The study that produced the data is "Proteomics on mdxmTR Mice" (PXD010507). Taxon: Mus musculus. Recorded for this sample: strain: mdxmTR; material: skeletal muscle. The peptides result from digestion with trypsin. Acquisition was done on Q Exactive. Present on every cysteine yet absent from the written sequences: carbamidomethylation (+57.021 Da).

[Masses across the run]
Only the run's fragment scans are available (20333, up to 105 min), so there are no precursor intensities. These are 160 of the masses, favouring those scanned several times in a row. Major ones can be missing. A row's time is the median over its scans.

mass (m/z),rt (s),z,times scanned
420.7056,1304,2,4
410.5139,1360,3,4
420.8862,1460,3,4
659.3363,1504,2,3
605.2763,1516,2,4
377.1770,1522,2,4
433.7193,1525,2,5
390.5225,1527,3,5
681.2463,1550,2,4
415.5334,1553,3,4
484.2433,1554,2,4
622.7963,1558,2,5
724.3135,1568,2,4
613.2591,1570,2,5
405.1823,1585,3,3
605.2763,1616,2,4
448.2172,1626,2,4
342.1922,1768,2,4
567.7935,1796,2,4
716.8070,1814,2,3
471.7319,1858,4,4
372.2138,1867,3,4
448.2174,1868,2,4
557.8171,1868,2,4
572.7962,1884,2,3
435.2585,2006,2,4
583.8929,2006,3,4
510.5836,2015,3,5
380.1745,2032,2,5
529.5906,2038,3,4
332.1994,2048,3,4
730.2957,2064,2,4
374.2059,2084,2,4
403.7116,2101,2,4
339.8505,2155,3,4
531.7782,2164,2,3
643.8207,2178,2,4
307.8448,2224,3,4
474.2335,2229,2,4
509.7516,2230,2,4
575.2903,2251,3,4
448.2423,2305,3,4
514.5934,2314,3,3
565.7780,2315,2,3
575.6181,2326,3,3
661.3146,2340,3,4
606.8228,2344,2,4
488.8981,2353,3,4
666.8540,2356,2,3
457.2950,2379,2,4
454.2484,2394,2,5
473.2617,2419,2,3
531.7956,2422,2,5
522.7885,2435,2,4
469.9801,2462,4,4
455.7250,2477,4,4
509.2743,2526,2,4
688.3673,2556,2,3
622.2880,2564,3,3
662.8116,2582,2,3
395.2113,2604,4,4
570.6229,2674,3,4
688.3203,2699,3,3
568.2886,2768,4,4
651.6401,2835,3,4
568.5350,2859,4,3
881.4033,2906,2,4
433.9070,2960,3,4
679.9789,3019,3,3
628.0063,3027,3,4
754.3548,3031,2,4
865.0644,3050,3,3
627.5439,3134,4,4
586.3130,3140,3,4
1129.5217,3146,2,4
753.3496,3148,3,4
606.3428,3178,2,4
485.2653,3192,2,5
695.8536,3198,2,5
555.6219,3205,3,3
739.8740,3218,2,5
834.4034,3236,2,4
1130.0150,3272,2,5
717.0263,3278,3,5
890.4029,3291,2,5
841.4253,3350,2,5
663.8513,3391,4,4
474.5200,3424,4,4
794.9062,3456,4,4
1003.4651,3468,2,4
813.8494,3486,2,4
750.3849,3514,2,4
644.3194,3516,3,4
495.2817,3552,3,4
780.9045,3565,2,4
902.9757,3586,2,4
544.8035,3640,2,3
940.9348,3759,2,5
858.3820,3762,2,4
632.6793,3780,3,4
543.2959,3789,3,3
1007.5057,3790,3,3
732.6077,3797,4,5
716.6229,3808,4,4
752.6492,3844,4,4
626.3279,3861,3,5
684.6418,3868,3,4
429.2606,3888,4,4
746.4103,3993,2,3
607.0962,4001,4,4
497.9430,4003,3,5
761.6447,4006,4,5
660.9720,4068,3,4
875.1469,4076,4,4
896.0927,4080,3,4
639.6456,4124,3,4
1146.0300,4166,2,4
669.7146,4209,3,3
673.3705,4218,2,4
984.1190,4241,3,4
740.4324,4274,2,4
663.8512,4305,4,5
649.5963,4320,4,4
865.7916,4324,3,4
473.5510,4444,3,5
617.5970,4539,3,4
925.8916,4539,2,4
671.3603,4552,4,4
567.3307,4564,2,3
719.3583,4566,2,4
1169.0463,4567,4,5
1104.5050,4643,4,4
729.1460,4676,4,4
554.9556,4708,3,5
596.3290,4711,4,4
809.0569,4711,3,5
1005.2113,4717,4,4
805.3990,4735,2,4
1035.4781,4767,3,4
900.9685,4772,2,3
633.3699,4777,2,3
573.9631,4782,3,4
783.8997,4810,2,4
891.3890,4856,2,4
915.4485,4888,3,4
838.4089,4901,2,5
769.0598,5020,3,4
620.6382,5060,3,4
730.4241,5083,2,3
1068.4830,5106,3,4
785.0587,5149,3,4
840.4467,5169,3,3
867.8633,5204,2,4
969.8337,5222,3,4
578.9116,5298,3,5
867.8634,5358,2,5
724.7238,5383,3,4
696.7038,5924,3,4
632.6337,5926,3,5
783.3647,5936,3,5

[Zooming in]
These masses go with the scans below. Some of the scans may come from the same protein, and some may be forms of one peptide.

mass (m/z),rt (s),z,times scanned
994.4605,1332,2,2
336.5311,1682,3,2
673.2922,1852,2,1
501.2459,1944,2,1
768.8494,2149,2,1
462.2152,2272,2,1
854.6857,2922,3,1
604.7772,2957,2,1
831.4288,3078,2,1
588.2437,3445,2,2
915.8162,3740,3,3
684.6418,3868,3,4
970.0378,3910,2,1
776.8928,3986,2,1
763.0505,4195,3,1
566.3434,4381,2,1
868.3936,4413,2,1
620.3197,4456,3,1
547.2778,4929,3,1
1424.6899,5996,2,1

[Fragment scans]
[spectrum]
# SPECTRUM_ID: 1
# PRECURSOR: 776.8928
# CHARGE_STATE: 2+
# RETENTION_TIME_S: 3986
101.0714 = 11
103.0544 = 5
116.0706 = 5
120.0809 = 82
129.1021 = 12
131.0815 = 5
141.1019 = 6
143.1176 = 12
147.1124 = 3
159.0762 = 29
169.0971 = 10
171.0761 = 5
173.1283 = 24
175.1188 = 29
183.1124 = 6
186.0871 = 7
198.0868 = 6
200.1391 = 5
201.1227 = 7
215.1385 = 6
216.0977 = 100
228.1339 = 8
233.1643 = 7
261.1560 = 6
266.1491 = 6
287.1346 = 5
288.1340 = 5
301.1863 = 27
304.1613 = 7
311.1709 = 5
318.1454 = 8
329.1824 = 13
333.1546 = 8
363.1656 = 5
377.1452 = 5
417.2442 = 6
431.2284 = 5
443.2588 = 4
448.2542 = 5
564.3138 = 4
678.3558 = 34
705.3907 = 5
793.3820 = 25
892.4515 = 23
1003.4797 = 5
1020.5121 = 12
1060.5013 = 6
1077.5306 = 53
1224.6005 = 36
Plausible peptides:
1) TGGLFGQVDNFLER, 99%
Protein: Voltage-dependent L-type calcium channel subunit alpha-1S (Cacna1s, Q02789)
Peak assignments: 216.0977 (b3) | 120.0809 (immonium F) | 1077.5306 (y9) | 1224.6005 (y10) | 678.3558 (y5) | 175.1188 (y1) | 159.0762 (b2) | 301.1863 (a4) | 793.3820 (y6) | 892.4515 (y7) | 329.1824 (b4) | 1020.5121 (y8) | 101.0714 (immonium Q) | 333.1546 (int. FGQ) | 228.1339 (int. QV) | 186.0871 (int. GQ) | 304.1613 (y2) | 1060.5013 (y9-NH3) | 198.0868 (b3-H2O) | 417.2442 (y3) | 311.1709 (b4-H2O) | 1003.4797 (y8-NH3) | 377.1452 (int. DNF) | 200.1391 (int. QV-CO) | 131.0815 (a2) | 287.1346 (y2-NH3) | 564.3138 (y4)

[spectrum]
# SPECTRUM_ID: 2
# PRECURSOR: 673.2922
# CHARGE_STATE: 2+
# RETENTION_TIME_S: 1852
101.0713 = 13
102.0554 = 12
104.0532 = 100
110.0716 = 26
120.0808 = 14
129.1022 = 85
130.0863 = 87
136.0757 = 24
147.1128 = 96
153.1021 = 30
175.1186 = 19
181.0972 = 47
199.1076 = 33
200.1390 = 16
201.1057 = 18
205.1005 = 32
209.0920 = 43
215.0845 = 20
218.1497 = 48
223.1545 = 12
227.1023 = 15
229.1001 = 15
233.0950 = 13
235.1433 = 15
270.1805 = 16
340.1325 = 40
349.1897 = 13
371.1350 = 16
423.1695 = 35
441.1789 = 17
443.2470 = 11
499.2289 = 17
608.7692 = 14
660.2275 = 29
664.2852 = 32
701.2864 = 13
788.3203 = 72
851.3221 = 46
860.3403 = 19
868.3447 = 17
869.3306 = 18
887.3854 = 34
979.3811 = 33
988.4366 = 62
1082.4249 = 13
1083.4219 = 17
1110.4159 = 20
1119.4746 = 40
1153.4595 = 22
Plausible peptides:
1) EPMTVSSDQMAK with a sodium ion in place of a proton (+21.982 Da); the site is not settled, 90%
Protein: Carbonic anhydrase 3 (Ca3, P16015)
Peak assignments: 104.0532 (immonium M) | 147.1128 (y1) | 130.0863 (y1-NH3) | 129.1022 (y1-H2O) | 788.3203 (y7) | 988.4366 (y9) | 218.1497 (y2) | 851.3221 (b8-H2O) | 209.0920 (b2-H2O) | 340.1325 (b3-H2O) | 1119.4746 (y10) | 887.3854 (y8) | 199.1076 (a2) | 979.3811 (b9-H2O) | 205.1005 (int. MT-CO) | 664.2852 (parent-H2O²⁺) | 215.0845 (int. MT-H2O) | 1110.4159 (b10-H2O) | 201.1057 (int. PM-CO) | 869.3306 (b8) | 441.1789 (b4-H2O) | 200.1390 (y2-H2O) | 229.1001 (int. PM) | 227.1023 (b2) | 608.7692 (y11²⁺) | 349.1897 (y3) | 233.0950 (int. MT) | 101.0713 (immonium Q) | 701.2864 (y6) | 102.0554 (a1)

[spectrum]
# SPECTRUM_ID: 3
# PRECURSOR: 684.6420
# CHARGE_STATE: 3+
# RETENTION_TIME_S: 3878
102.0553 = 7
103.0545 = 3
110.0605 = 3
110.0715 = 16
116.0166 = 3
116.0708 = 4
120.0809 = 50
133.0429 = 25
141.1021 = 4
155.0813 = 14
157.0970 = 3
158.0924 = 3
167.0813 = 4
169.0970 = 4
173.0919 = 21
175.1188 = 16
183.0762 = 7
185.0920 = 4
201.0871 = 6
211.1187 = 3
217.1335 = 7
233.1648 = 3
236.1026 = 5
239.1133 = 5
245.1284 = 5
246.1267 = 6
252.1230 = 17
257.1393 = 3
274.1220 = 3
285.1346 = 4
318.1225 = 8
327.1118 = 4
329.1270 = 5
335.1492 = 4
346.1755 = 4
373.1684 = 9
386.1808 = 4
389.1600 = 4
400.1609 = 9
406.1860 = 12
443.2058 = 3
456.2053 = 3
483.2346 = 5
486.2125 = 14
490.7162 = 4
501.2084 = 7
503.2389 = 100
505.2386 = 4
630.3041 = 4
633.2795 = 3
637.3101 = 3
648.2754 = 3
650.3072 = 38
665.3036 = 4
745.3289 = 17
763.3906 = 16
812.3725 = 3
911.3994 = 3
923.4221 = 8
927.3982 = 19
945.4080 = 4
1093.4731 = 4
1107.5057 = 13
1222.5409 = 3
Plausible peptides:
1) EAPFTHFDPSCLFPACR, 99%
Protein: Carbonic anhydrase 3 (Ca3, P16015)
Peak assignments: 503.2389 (y4) | 120.0809 (immonium F) | 650.3072 (y5) | 133.0429 (immonium C(cam)) | 173.0919 (a2) | 927.3982 (b8-H2O) | 745.3289 (int. PFTHFD) | 252.1230 (y4²⁺) | 763.3906 (y6) | 110.0715 (immonium H) | 175.1188 (y1) | 486.2125 (y4-NH3) | 1107.5057 (y9) | 406.1860 (y3) | 400.1609 (int. HFD) | 923.4221 (y7) | 318.1225 (y2-NH3) | 217.1335 (int. PF-CO) | 183.0762 (b2-H2O) | 102.0553 (a1) | 501.2084 (int. THFD) | 246.1267 (int. CL-CO) | 201.0871 (b2) | 239.1133 (int. TH) | 483.2346 (int. PFTH) | 329.1270 (int. PAC) | 245.1284 (int. PF) | 335.1492 (y2) | 185.0920 (int. PS) | 665.3036 (b6-H2O) | 285.1346 (int. HF) | 945.4080 (b8) | 169.0970 (int. AP) | 386.1808 (int. FTH) | 167.0813 (int. PS-H2O) | 389.1600 (y3-NH3) | 141.1021 (int. AP-CO) | 346.1755 (int. PFT) | 630.3041 (int. PFTHF) | 157.0970 (int. PS-CO) | 633.2795 (y5-NH3) | 158.0924 (y1-NH3) | 274.1220 (int. CL) | 257.1393 (int. HF-CO) | 211.1187 (int. TH-CO) | 812.3725 (b7-H2O) | 1222.5409 (y10)

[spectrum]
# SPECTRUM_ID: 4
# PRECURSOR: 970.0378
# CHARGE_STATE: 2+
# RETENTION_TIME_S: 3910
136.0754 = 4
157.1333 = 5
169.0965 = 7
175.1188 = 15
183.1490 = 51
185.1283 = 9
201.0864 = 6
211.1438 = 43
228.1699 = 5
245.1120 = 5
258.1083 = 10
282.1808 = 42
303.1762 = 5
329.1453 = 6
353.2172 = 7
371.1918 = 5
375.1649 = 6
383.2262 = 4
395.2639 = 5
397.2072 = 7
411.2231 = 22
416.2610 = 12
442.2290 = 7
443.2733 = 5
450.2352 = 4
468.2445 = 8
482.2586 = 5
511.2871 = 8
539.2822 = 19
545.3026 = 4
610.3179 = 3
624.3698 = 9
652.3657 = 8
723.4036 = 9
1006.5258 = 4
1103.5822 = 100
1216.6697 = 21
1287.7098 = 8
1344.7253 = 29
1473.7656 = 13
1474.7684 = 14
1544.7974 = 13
Plausible peptides:
1) IAPLAEGALPYNLAELQR, 99%
Protein: Electrogenic aspartate/glutamate antiporter SLC25A12, mitochondrial (Slc25a12, Q8BH59)
Peak assignments: 1103.5822 (y9) | 183.1490 (int. PL-CO) | 211.1438 (int. PL) | 282.1808 (b3) | 1344.7253 (y12) | 411.2231 (int. PLAE) | 1216.6697 (y10) | 539.2822 (int. PLAEGA) | 175.1188 (y1) | 1474.7684 (y13 13C) | 1473.7656 (y13) | 1544.7974 (y14) | 416.2610 (y3) | 258.1083 (int. AEG) | 624.3698 (a7) | 723.4036 (b8) | 185.1283 (b2) | 468.2445 (int. PLAEG) | 652.3657 (b7) | 1287.7098 (y11) | 442.2290 (int. AELQ) | 353.2172 (int. APLA) | 169.0965 (int. AP) | 375.1649 (int. PYN) | 201.0864 (int. AE) | 329.1453 (int. AEGA) | 303.1762 (y2) | 395.2639 (b4) | 371.1918 (int. ELQ) | 157.1333 (a2) | 545.3026 (y4) | 136.0754 (immonium Y) | 1006.5258 (y8)

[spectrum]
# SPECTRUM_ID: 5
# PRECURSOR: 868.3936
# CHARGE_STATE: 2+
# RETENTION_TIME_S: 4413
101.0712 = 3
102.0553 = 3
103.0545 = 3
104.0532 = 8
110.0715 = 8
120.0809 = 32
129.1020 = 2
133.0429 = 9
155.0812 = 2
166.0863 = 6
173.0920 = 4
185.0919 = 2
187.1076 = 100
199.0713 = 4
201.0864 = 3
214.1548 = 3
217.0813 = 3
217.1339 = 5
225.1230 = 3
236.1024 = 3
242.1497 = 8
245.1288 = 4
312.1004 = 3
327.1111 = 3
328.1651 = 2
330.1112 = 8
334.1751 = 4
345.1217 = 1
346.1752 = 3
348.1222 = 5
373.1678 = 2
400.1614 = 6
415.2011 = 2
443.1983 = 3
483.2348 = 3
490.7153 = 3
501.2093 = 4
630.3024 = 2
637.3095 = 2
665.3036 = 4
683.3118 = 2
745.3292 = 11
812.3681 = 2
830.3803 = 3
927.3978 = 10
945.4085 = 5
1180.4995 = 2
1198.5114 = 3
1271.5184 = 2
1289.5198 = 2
Compared with scan 3, this peptide measures about 316.13 Da lighter. Shared peaks include scan 3's b2 and b8. Moved by the same mass: scan 3's y4 to 187.1076 (y2 here), y5 to 334.1751 (y3 here).
Plausible peptides:
1) EAPFTHFDPSCLFPA, 99%
Protein: Carbonic anhydrase 3 (Ca3, P16015)
Peak assignments: 187.1076 (y2) | 120.0809 (immonium F) | 745.3292 (int. PFTHFD) | 927.3978 (b8-H2O) | 133.0429 (immonium C(cam)) | 110.0715 (immonium H) | 400.1614 (int. HFD) | 945.4085 (b8) | 217.1339 (int. PF-CO) | 173.0920 (a2) | 334.1751 (y3) | 665.3036 (b6-H2O) | 245.1288 (int. PF) | 501.2093 (int. THFD) | 201.0864 (b2) | 102.0553 (a1) | 346.1752 (int. PFT) | 483.2348 (int. PFTH) | 327.1111 (int. PSC-H2O) | 830.3803 (b7) | 630.3024 (int. PFTHF) | 328.1651 (int. PFT-H2O) | 683.3118 (b6) | 185.0919 (int. PS) | 1289.5198 (b11) | 812.3681 (b7-H2O) | 1271.5184 (b11-H2O) | 345.1217 (int. PSC)

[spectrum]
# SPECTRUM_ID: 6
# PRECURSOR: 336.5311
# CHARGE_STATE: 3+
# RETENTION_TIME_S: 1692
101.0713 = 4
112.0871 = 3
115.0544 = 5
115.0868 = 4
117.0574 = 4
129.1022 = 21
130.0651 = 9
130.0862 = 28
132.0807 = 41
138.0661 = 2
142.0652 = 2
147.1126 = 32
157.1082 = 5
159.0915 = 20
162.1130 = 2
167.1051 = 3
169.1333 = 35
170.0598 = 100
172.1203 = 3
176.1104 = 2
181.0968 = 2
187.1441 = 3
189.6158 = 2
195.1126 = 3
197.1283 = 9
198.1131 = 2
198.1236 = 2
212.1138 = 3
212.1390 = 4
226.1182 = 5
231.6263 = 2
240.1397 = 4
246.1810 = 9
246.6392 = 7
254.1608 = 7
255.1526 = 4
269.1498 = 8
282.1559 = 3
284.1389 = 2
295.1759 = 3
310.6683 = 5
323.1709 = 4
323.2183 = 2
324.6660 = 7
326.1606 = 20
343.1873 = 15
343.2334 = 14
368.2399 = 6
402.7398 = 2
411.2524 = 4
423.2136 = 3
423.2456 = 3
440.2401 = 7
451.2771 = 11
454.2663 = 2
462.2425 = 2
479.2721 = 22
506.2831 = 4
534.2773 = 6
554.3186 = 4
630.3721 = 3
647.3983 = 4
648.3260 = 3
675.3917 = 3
Plausible peptides:
1) WRPPQPVK, 99%
Protein: Carbonic anhydrase 3 (Ca3, P16015)
Peak assignments: 147.1126 (y1) | 130.0862 (y1-NH3) | 479.2721 (int. RPPQ) | 129.1022 (y1-H2O) | 159.0915 (immonium W) | 326.1606 (b2-NH3) | 343.1873 (b2) | 343.2334 (y3) | 246.1810 (y2) | 269.1498 (b4²⁺) | 324.6660 (b5-NH3²⁺) | 440.2401 (b3) | 411.2524 (y7²⁺) | 323.1709 (int. PPQ) | 101.0713 (immonium Q) | 423.2136 (b3-NH3) | 112.0871 (immonium R-NH3) | 172.1203 (y3²⁺) | 648.3260 (b5-NH3) | 454.2663 (y4-NH3) | 402.7398 (y7-NH3²⁺)

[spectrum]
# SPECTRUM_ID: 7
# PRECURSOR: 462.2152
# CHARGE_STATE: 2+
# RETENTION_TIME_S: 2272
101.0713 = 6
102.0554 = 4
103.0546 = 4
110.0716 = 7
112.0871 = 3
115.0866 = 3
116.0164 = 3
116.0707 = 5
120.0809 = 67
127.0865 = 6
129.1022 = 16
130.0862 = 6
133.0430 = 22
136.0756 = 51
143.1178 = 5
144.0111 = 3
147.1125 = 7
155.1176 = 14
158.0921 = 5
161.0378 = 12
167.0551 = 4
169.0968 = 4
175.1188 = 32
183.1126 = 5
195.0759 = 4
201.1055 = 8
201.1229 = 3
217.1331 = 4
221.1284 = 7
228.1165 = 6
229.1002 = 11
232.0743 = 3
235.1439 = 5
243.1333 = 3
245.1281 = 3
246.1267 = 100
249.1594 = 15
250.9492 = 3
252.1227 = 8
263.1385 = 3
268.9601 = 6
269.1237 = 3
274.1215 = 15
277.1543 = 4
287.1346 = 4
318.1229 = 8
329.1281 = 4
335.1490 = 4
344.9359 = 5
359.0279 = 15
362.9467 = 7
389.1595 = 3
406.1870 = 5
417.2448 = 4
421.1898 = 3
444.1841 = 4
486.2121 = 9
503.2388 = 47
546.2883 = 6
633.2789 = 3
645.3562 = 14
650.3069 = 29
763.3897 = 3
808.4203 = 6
Compared with scan 3, the neutral mass is about 1128.49 Da lighter. Recurring here: scan 3's y1, y2, y3, y4, y4²⁺, y5 and y6.
Plausible peptides:
1) CLFPACR, 99%
Protein: Carbonic anhydrase 3 (Ca3, P16015)
Peak assignments: 246.1267 (a2) | 120.0809 (immonium F) | 503.2388 (y4) | 175.1188 (y1) | 650.3069 (y5) | 133.0430 (a1) | 274.1215 (b2) | 486.2121 (y4-NH3) | 252.1227 (y4²⁺) | 318.1229 (y2-NH3) | 158.0921 (y1-NH3) | 406.1870 (y3) | 329.1281 (int. PAC) | 335.1490 (y2) | 169.0968 (int. PA) | 217.1331 (int. FP-CO) | 245.1281 (int. FP) | 421.1898 (b3) | 633.2789 (y5-NH3) | 112.0871 (immonium R-NH3) | 763.3897 (y6) | 232.0743 (int. AC) | 389.1595 (y3-NH3)

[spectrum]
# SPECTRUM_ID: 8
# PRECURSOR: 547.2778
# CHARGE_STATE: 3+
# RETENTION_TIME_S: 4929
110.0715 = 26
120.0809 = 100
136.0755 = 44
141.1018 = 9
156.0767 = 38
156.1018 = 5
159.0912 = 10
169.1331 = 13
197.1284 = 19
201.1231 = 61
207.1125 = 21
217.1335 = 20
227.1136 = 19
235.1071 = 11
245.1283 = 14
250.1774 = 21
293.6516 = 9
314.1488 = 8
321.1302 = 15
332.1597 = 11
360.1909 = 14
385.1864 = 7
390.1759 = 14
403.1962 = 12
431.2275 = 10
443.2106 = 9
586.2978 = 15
Plausible peptides:
1) DIPFSAIYFPVYAH, 80%
Protein: Electrogenic aspartate/glutamate antiporter SLC25A12, mitochondrial (Slc25a12, Q8BH59), if the peptide is right
Peak assignments: 120.0809 (immonium F) | 201.1231 (a2) | 136.0755 (immonium Y) | 156.0767 (y1) | 110.0715 (immonium H) | 207.1125 (int. FS-CO) | 227.1136 (y2) | 197.1284 (int. PV) | 586.2978 (y5) | 245.1283 (y4²⁺) | 390.1759 (y3) | 360.1909 (int. PVY) | 169.1331 (int. PV-CO) | 403.1962 (int. PFSA) | 332.1597 (int. PFS) | 235.1071 (int. FS) | 431.2275 (int. PVYA) | 293.6516 (y5²⁺) | 314.1488 (int. PFS-H2O)

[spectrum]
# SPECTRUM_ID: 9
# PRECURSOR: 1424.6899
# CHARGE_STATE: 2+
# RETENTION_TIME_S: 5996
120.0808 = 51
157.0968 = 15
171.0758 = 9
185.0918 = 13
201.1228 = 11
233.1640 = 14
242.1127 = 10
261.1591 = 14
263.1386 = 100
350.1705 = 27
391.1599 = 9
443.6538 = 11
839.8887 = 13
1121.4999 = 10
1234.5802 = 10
Plausible peptides:
1) LFDQFFGEHLLESDLFSTATSLSPF, 90%
Protein: Alpha-crystallin B chain (Cryab, P23927)
Peak assignments: 263.1386 (y2) | 120.0808 (immonium F) | 350.1705 (y3) | 157.0968 (int. SP-CO) | 261.1591 (b2) | 233.1640 (a2) | 839.8887 (b14²⁺) | 185.0918 (int. SP) | 201.1228 (int. SL) | 1234.5802 (b10) | 1121.4999 (b9) | 391.1599 (int. FDQ)

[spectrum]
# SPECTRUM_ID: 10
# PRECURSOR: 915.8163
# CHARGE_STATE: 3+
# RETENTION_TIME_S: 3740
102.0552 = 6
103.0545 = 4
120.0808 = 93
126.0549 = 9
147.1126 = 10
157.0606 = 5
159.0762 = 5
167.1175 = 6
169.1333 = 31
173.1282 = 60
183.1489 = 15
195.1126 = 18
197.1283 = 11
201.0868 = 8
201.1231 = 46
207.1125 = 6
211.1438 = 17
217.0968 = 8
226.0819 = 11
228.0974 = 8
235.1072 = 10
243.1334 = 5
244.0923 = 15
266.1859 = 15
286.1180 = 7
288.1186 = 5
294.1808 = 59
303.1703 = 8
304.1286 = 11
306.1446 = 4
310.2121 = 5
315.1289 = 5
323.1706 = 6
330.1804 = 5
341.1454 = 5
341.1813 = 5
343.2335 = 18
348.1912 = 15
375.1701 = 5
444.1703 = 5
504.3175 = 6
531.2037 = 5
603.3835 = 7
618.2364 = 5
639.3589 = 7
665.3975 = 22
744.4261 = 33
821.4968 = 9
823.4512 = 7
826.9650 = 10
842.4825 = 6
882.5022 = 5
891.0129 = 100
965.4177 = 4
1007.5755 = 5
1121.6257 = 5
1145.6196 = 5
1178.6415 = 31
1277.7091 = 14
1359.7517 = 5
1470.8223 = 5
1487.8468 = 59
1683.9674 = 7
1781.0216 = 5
Plausible peptides:
1) SLFSSAENEPPVPLVGNWRPPQPVK, 99%
Protein: Carbonic anhydrase 3 (Ca3, P16015)
Peak assignments: 891.0129 (y16²⁺) | 120.0808 (immonium F) | 173.1282 (a2) | 294.1808 (int. PPV) | 1487.8468 (y13) | 201.1231 (b2) | 744.4261 (y13²⁺) | 1178.6415 (y10) | 169.1333 (int. PV-CO) | 665.3975 (y6) | 343.2335 (y3) | 195.1126 (int. PP) | 211.1438 (int. PL) | 348.1912 (b3) | 183.1489 (int. PL-CO) | 244.0923 (int. EN) | 1277.7091 (y11) | 226.0819 (int. EN-H2O) | 197.1283 (int. PV) | 147.1126 (y1) | 235.1072 (int. FS) | 821.4968 (y7) | 217.0968 (int. FS-H2O) | 201.0868 (int. AE) | 1683.9674 (y15) | 603.3835 (int. PPVPLV) | 639.3589 (y11²⁺) | 207.1125 (int. FS-CO) | 323.1706 (int. PPQ) | 842.4825 (y15²⁺) | 504.3175 (int. PPVPL) | 167.1175 (int. PP-CO) | 102.0552 (immonium E) | 882.5022 (y16-NH3²⁺) | 310.2121 (int. VPL) | 288.1186 (int. SAE) | 1007.5755 (y8) | 330.1804 (b3-H2O) | 1781.0216 (y16) | 159.0762 (int. SA) | 341.1454 (int. NEP) | 1470.8223 (y13-NH3) | 315.1289 (int. AEN) | 1121.6257 (y9) | 444.1703 (int. AENE) | 965.4177 (b9)

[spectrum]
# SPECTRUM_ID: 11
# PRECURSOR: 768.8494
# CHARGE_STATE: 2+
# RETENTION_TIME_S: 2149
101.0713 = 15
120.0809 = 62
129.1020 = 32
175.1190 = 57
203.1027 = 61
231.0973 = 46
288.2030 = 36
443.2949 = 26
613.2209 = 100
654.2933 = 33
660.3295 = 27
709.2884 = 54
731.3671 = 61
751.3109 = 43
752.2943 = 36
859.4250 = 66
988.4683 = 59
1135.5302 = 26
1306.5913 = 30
Plausible peptides:
1) TEGNFEQANEELR, 99%
Protein: Voltage-dependent L-type calcium channel subunit alpha-1S (Cacna1s, Q02789)
Peak assignments: 859.4250 (y7) | 120.0809 (immonium F) | 731.3671 (y6) | 203.1027 (a2) | 988.4683 (y8) | 175.1190 (y1) | 231.0973 (b2) | 288.2030 (y2) | 1306.5913 (y11) | 660.3295 (y5) | 1135.5302 (y9) | 101.0713 (immonium Q)

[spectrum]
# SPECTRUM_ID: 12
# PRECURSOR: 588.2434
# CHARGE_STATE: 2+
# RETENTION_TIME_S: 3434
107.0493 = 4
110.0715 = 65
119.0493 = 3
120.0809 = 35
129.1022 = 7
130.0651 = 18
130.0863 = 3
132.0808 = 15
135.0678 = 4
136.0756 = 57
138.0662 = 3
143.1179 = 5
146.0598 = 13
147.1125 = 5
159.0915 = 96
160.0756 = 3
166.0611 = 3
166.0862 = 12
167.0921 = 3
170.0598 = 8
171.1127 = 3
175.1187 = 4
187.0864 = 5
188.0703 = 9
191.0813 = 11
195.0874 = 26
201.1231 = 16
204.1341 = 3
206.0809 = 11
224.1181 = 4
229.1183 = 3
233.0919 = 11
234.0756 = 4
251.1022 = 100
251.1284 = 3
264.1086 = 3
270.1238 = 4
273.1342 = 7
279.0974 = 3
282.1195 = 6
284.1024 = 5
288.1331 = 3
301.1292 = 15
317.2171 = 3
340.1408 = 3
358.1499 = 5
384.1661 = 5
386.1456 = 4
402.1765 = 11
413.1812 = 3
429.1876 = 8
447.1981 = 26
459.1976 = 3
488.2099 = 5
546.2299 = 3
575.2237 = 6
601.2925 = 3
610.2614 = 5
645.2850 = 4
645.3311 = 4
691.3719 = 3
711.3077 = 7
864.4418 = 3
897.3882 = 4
Plausible peptides:
1) DYWTYHGSF, 70%
Protein: Carbonic anhydrase 3 (Ca3, P16015), if the peptide is right
Peak assignments: 251.1022 (a2) | 159.0915 (immonium W) | 110.0715 (immonium H) | 136.0756 (immonium Y) | 120.0809 (immonium F) | 447.1981 (y4) | 195.0874 (int. HG) | 301.1292 (int. YH) | 166.0862 (y1) | 402.1765 (int. TYH) | 429.1876 (y4-H2O) | 273.1342 (int. YH-CO) | 711.3077 (y6) | 282.1195 (int. HGS) | 384.1661 (int. TYH-H2O) | 610.2614 (y5) | 358.1499 (int. YHG) | 897.3882 (y7) | 270.1238 (int. WT-H2O) | 279.0974 (b2) | 288.1331 (int. WT) | 459.1976 (int. TYHG) | 167.0921 (int. HG-CO) | 264.1086 (int. HGS-H2O)

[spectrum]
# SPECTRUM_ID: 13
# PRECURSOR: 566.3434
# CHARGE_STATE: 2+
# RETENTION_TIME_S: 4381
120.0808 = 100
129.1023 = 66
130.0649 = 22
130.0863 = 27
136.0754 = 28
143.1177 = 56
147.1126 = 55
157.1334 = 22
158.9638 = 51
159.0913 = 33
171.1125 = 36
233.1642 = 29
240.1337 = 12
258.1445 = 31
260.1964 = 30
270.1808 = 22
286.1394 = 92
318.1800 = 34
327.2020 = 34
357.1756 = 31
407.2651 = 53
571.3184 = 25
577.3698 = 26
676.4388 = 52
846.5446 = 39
Plausible peptides:
1) DGIAVVGIFLK, 99%
Protein: Carbonic anhydrase 3 (Ca3, P16015)
Peak assignments: 120.0808 (immonium F) | 286.1394 (b3) | 129.1023 (y1-H2O) | 143.1177 (int. GI-CO) | 147.1126 (y1) | 407.2651 (y3) | 676.4388 (y6) | 846.5446 (y8) | 171.1125 (int. GI) | 327.2020 (int. AVVG) | 318.1800 (int. GIF) | 258.1445 (a3) | 357.1756 (b4) | 260.1964 (y2) | 130.0863 (y1-NH3) | 577.3698 (y5) | 270.1808 (int. AVV)

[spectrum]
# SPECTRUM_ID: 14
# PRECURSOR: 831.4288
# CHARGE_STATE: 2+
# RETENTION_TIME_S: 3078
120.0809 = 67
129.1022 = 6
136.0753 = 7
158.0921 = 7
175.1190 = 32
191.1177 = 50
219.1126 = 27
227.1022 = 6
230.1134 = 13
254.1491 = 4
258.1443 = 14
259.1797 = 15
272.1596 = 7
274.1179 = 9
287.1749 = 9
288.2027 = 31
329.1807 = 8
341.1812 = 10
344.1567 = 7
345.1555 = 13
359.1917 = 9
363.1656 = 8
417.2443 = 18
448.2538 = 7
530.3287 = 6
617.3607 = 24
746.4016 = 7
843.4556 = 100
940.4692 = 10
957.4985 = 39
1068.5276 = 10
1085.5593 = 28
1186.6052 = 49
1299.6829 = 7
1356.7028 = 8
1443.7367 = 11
Plausible peptides:
1) AFSGLTQNPESIELR, 99%
Protein: Thrombospondin-4 (Thbs4, Q9Z1T2)
Peak assignments: 843.4556 (y7) | 120.0809 (immonium F) | 191.1177 (a2) | 1186.6052 (y10) | 957.4985 (y8) | 175.1190 (y1) | 288.2027 (y2) | 1085.5593 (y9) | 219.1126 (b2) | 617.3607 (y5) | 417.2443 (y3) | 258.1443 (int. SGL) | 230.1134 (int. TQ) | 345.1555 (b4-H2O) | 1443.7367 (y13) | 940.4692 (y8-NH3) | 1068.5276 (y9-NH3) | 359.1917 (int. SGLT) | 1356.7028 (y12) | 363.1656 (b4) | 746.4016 (y6) | 158.0921 (y1-NH3) | 344.1567 (int. TQN) | 1299.6829 (y11) | 272.1596 (int. GLT) | 530.3287 (y4) | 227.1022 (int. PE) | 254.1491 (int. GLT-H2O)

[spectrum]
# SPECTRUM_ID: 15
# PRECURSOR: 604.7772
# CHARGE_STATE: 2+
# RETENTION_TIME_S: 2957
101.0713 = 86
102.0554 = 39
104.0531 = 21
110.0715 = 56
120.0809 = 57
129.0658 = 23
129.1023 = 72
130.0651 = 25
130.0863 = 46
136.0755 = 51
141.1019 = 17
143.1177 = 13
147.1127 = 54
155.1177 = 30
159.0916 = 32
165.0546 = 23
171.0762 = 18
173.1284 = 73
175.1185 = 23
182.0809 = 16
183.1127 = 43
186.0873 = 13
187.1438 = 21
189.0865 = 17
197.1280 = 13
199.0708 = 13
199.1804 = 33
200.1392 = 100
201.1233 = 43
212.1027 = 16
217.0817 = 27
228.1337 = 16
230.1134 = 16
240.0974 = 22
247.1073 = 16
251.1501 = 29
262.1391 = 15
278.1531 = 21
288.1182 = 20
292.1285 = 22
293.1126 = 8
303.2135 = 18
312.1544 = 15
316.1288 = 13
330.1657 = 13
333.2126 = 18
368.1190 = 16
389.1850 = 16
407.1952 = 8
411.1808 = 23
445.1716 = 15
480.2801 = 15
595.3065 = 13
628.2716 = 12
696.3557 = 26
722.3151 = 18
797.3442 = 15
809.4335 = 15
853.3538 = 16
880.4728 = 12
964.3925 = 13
Plausible peptides:
1) NLQMWEEMK, 90%
Protein: Bifunctional glutamate/proline--tRNA ligase (Eprs1, Q8CGC7)
Peak assignments: 200.1392 (a2) | 101.0713 (immonium Q) | 129.1023 (y1-H2O) | 147.1127 (y1) | 130.0863 (y1-NH3) | 102.0554 (immonium E) | 159.0916 (immonium W) | 104.0531 (immonium M) | 278.1531 (y2) | 722.3151 (y5) | 853.3538 (y6) | 228.1337 (b2) | 389.1850 (y3-H2O) | 445.1716 (int. WEE) | 964.3925 (y7-NH3) | 407.1952 (y3)

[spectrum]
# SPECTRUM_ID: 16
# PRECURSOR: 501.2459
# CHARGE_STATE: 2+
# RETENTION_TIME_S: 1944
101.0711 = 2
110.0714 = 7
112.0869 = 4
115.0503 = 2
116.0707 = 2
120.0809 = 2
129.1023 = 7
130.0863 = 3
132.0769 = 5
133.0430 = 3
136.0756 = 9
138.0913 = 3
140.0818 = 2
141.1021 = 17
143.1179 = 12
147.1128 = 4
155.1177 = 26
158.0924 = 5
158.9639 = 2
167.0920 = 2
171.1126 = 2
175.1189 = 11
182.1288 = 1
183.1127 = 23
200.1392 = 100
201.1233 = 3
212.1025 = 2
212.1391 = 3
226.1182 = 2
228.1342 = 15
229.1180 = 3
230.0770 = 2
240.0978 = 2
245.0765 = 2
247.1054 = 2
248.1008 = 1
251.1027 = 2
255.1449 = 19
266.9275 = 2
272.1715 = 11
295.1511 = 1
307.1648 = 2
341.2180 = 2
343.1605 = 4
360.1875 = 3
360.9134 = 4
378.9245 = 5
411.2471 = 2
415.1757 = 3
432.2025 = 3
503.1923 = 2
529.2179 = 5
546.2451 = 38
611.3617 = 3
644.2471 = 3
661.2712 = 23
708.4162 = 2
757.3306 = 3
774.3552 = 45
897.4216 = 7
Plausible peptides:
1) NILDNCPR, 99%
Protein: Thrombospondin-4 (Thbs4, Q9Z1T2)
Peak assignments: 200.1392 (a2) | 774.3552 (y6) | 546.2451 (y4) | 661.2712 (y5) | 255.1449 (y2-NH3) | 228.1342 (b2) | 175.1189 (y1) | 272.1715 (y2) | 158.0924 (y1-NH3) | 529.2179 (y4-NH3) | 112.0869 (immonium R-NH3) | 343.1605 (int. LDN) | 415.1757 (y3-NH3) | 133.0430 (immonium C(cam)) | 757.3306 (y6-NH3) | 432.2025 (y3) | 229.1180 (int. LD) | 201.1233 (int. LD-CO) | 644.2471 (y5-NH3) | 341.2180 (b3) | 230.0770 (int. DN) | 503.1923 (int. LDNC)

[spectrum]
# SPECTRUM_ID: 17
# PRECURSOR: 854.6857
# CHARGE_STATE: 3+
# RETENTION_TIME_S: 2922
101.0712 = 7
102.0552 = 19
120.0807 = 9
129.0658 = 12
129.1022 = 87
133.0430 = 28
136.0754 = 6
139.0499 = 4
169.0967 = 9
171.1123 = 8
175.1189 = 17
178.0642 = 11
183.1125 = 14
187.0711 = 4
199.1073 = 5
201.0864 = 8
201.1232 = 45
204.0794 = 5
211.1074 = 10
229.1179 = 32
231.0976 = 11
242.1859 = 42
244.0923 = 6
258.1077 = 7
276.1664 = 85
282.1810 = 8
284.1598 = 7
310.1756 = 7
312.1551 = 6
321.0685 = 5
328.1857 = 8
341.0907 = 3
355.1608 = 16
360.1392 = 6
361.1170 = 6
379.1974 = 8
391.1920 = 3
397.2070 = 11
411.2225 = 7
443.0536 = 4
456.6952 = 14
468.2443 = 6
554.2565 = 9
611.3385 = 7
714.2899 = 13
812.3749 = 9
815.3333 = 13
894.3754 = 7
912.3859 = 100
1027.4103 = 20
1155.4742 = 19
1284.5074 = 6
Plausible peptides:
1) EVVSLTEECCAEGADPTCYDTR, 99%
Protein: Vitamin D-binding protein (Gc, P21614)
Peak assignments: 912.3859 (y7) | 276.1664 (y2) | 201.1232 (a2) | 229.1179 (b2) | 133.0430 (immonium C(cam)) | 1027.4103 (y8) | 1155.4742 (y10) | 102.0552 (a1) | 175.1189 (y1) | 456.6952 (y7²⁺) | 815.3333 (y6) | 714.2899 (y5) | 129.0658 (int. GA) | 231.0976 (int. TE) | 397.2070 (b4-H2O) | 211.1074 (b2-H2O) | 554.2565 (y4) | 171.1123 (int. PT-CO) | 201.0864 (int. AE) | 328.1857 (b3) | 310.1756 (b3-H2O) | 258.1077 (int. AEG) | 894.3754 (y7-H2O) | 101.0712 (int. GA-CO) | 611.3385 (b6-H2O) | 136.0754 (immonium Y) | 1284.5074 (y11) | 360.1392 (int. TEE) | 361.1170 (int. CAE) | 244.0923 (int. GAD) | 321.0685 (int. CC) | 199.1073 (int. PT) | 187.0711 (int. EG) | 391.1920 (y3)

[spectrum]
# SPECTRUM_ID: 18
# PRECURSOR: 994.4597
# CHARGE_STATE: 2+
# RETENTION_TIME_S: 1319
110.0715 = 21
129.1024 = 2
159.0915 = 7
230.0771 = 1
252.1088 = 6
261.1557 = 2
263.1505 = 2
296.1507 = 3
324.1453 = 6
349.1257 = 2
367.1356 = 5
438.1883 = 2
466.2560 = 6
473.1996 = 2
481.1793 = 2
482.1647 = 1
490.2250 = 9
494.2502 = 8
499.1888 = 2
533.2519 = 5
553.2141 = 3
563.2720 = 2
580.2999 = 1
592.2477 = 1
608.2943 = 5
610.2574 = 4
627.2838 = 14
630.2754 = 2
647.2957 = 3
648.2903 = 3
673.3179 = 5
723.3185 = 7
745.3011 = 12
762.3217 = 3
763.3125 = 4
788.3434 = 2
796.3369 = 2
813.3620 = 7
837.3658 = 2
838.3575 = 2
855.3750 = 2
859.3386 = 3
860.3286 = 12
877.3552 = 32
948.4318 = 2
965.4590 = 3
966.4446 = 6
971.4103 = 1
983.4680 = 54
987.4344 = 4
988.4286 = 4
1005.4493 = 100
Plausible peptides: not identified

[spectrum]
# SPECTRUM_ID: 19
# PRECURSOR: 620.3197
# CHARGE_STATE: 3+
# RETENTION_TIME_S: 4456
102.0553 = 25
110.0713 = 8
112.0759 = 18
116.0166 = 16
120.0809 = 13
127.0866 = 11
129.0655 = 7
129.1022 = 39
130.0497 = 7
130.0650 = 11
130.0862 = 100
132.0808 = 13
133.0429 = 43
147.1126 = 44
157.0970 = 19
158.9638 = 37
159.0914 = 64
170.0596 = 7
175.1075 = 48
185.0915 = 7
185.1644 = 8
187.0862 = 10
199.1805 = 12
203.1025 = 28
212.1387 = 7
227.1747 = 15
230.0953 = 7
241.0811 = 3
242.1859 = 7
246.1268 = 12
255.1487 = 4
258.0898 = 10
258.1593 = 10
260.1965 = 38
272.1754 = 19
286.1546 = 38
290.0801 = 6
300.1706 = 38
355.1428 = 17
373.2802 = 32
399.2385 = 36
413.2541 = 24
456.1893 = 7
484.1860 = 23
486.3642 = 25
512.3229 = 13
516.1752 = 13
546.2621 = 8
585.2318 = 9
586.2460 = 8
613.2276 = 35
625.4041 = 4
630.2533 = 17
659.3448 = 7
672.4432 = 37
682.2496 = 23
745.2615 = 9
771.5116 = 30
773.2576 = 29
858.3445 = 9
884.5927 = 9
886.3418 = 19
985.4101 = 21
Plausible peptides:
1) TTPPCEECIVWLLLK, 99%
Protein: Carbonic anhydrase 3 (Ca3, P16015)
Peak assignments: 130.0862 (y1-NH3) | 159.0914 (immonium W) | 175.1075 (a2) | 147.1126 (y1) | 133.0429 (immonium C(cam)) | 129.1022 (y1-H2O) | 260.1965 (y2) | 672.4432 (y5) | 399.2385 (int. IVW) | 613.2276 (int. PPCEE) | 373.2802 (y3) | 771.5116 (y6) | 773.2576 (int. PPCEEC) | 203.1025 (b2) | 486.3642 (y4) | 102.0553 (immonium E) | 413.2541 (int. WLL) | 484.1860 (int. PPCE) | 355.1428 (int. PPC) | 512.3229 (int. IVWL) | 516.1752 (int. PCEE) | 884.5927 (y7) | 242.1859 (y2-H2O) | 456.1893 (int. TPPC) | 185.0915 (b2-H2O)

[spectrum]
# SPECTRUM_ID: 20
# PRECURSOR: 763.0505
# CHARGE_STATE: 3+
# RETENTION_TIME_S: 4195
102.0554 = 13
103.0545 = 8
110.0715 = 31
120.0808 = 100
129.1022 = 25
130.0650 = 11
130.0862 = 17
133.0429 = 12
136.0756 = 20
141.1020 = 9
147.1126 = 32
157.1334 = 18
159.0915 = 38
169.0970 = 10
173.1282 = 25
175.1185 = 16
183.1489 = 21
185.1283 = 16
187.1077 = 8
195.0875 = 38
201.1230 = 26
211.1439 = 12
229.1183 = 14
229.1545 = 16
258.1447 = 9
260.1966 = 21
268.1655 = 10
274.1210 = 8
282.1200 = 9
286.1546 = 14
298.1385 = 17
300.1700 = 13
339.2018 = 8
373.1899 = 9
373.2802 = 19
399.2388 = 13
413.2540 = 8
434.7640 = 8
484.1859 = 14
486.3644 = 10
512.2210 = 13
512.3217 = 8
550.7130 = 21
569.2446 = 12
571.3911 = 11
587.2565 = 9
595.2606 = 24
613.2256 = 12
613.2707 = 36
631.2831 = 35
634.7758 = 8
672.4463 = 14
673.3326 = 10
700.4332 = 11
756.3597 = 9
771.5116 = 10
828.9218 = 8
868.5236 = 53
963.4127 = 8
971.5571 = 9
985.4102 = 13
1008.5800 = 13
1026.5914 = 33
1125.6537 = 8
Against scan 19, the neutral mass is about 428.19 Da heavier. Recurring here: scan 19's y1, y2, y3, y4, y5 and y6. Shifted by that mass: that scan's b2 to 631.2831 (b6 here).
Plausible peptides:
1) HGSFTTPPCEECIVWLLLK, 99%
Protein: Carbonic anhydrase 3 (Ca3, P16015)
Peak assignments: 120.0808 (immonium F) | 195.0875 (b2) | 159.0915 (immonium W) | 613.2707 (b6-H2O) | 631.2831 (b6) | 147.1126 (y1) | 110.0715 (immonium H) | 129.1022 (y1-H2O) | 260.1966 (y2) | 373.2802 (y3) | 130.0862 (y1-NH3) | 672.4463 (y5) | 484.1859 (int. PPCE) | 102.0554 (immonium E) | 985.4102 (b9) | 399.2388 (int. IVW) | 512.2210 (b5-H2O) | 613.2256 (int. PPCEE) | 133.0429 (immonium C(cam)) | 771.5116 (y6) | 486.3644 (y4) | 373.1899 (int. CIV) | 282.1200 (b3) | 828.9218 (y13²⁺) | 512.3217 (int. IVWL) | 413.2540 (int. WLL)

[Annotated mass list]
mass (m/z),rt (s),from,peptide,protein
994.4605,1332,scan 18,unassigned,-
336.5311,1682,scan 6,WRPPQPVK,Ca3
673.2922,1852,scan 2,EPMTVSSDQMAK with a sodium ion in place of a proton (+21.982 Da) (unlocalised),Ca3
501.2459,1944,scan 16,NILDNCPR,Thbs4
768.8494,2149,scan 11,TEGNFEQANEELR,Cacna1s
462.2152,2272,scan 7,CLFPACR,Ca3
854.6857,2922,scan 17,EVVSLTEECCAEGADPTCYDTR,Gc
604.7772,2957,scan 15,NLQMWEEMK,Eprs1
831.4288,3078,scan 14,AFSGLTQNPESIELR,Thbs4
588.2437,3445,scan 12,DYWTYHGSF (uncertain),"Ca3, if the peptide is right"
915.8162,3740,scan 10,SLFSSAENEPPVPLVGNWRPPQPVK,Ca3
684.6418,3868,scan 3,EAPFTHFDPSCLFPACR,Ca3
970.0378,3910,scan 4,IAPLAEGALPYNLAELQR,Slc25a12
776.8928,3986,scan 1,TGGLFGQVDNFLER,Cacna1s
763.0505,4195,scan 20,HGSFTTPPCEECIVWLLLK,Ca3
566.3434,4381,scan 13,DGIAVVGIFLK,Ca3
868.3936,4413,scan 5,EAPFTHFDPSCLFPA,Ca3
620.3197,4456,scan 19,TTPPCEECIVWLLLK,Ca3
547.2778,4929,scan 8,DIPFSAIYFPVYAH (uncertain),"Slc25a12, if the peptide is right"
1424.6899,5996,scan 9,LFDQFFGEHLLESDLFSTATSLSPF,Cryab

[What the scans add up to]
- Scans 1 and 11: 2 peptides of Voltage-dependent L-type calcium channel subunit alpha-1S (Cacna1s, Q02789). These scans cover residues 1479-1491 and 1601-1614 of its 1852 residues.
- Scans 2, 3, 5, 6, 7, 10, 13, 19 and 20: 9 peptides of Carbonic anhydrase 3 (Ca3, P16015). These scans cover residues 138-148, 172-188, 194-224 and 227-251 of its 260 residues. Scan 12 may belong here too.
- Scans 14 and 16: 2 peptides of Thrombospondin-4 (Thbs4, Q9Z1T2). These scans cover residues 161-175 and 579-586 of its 963 residues.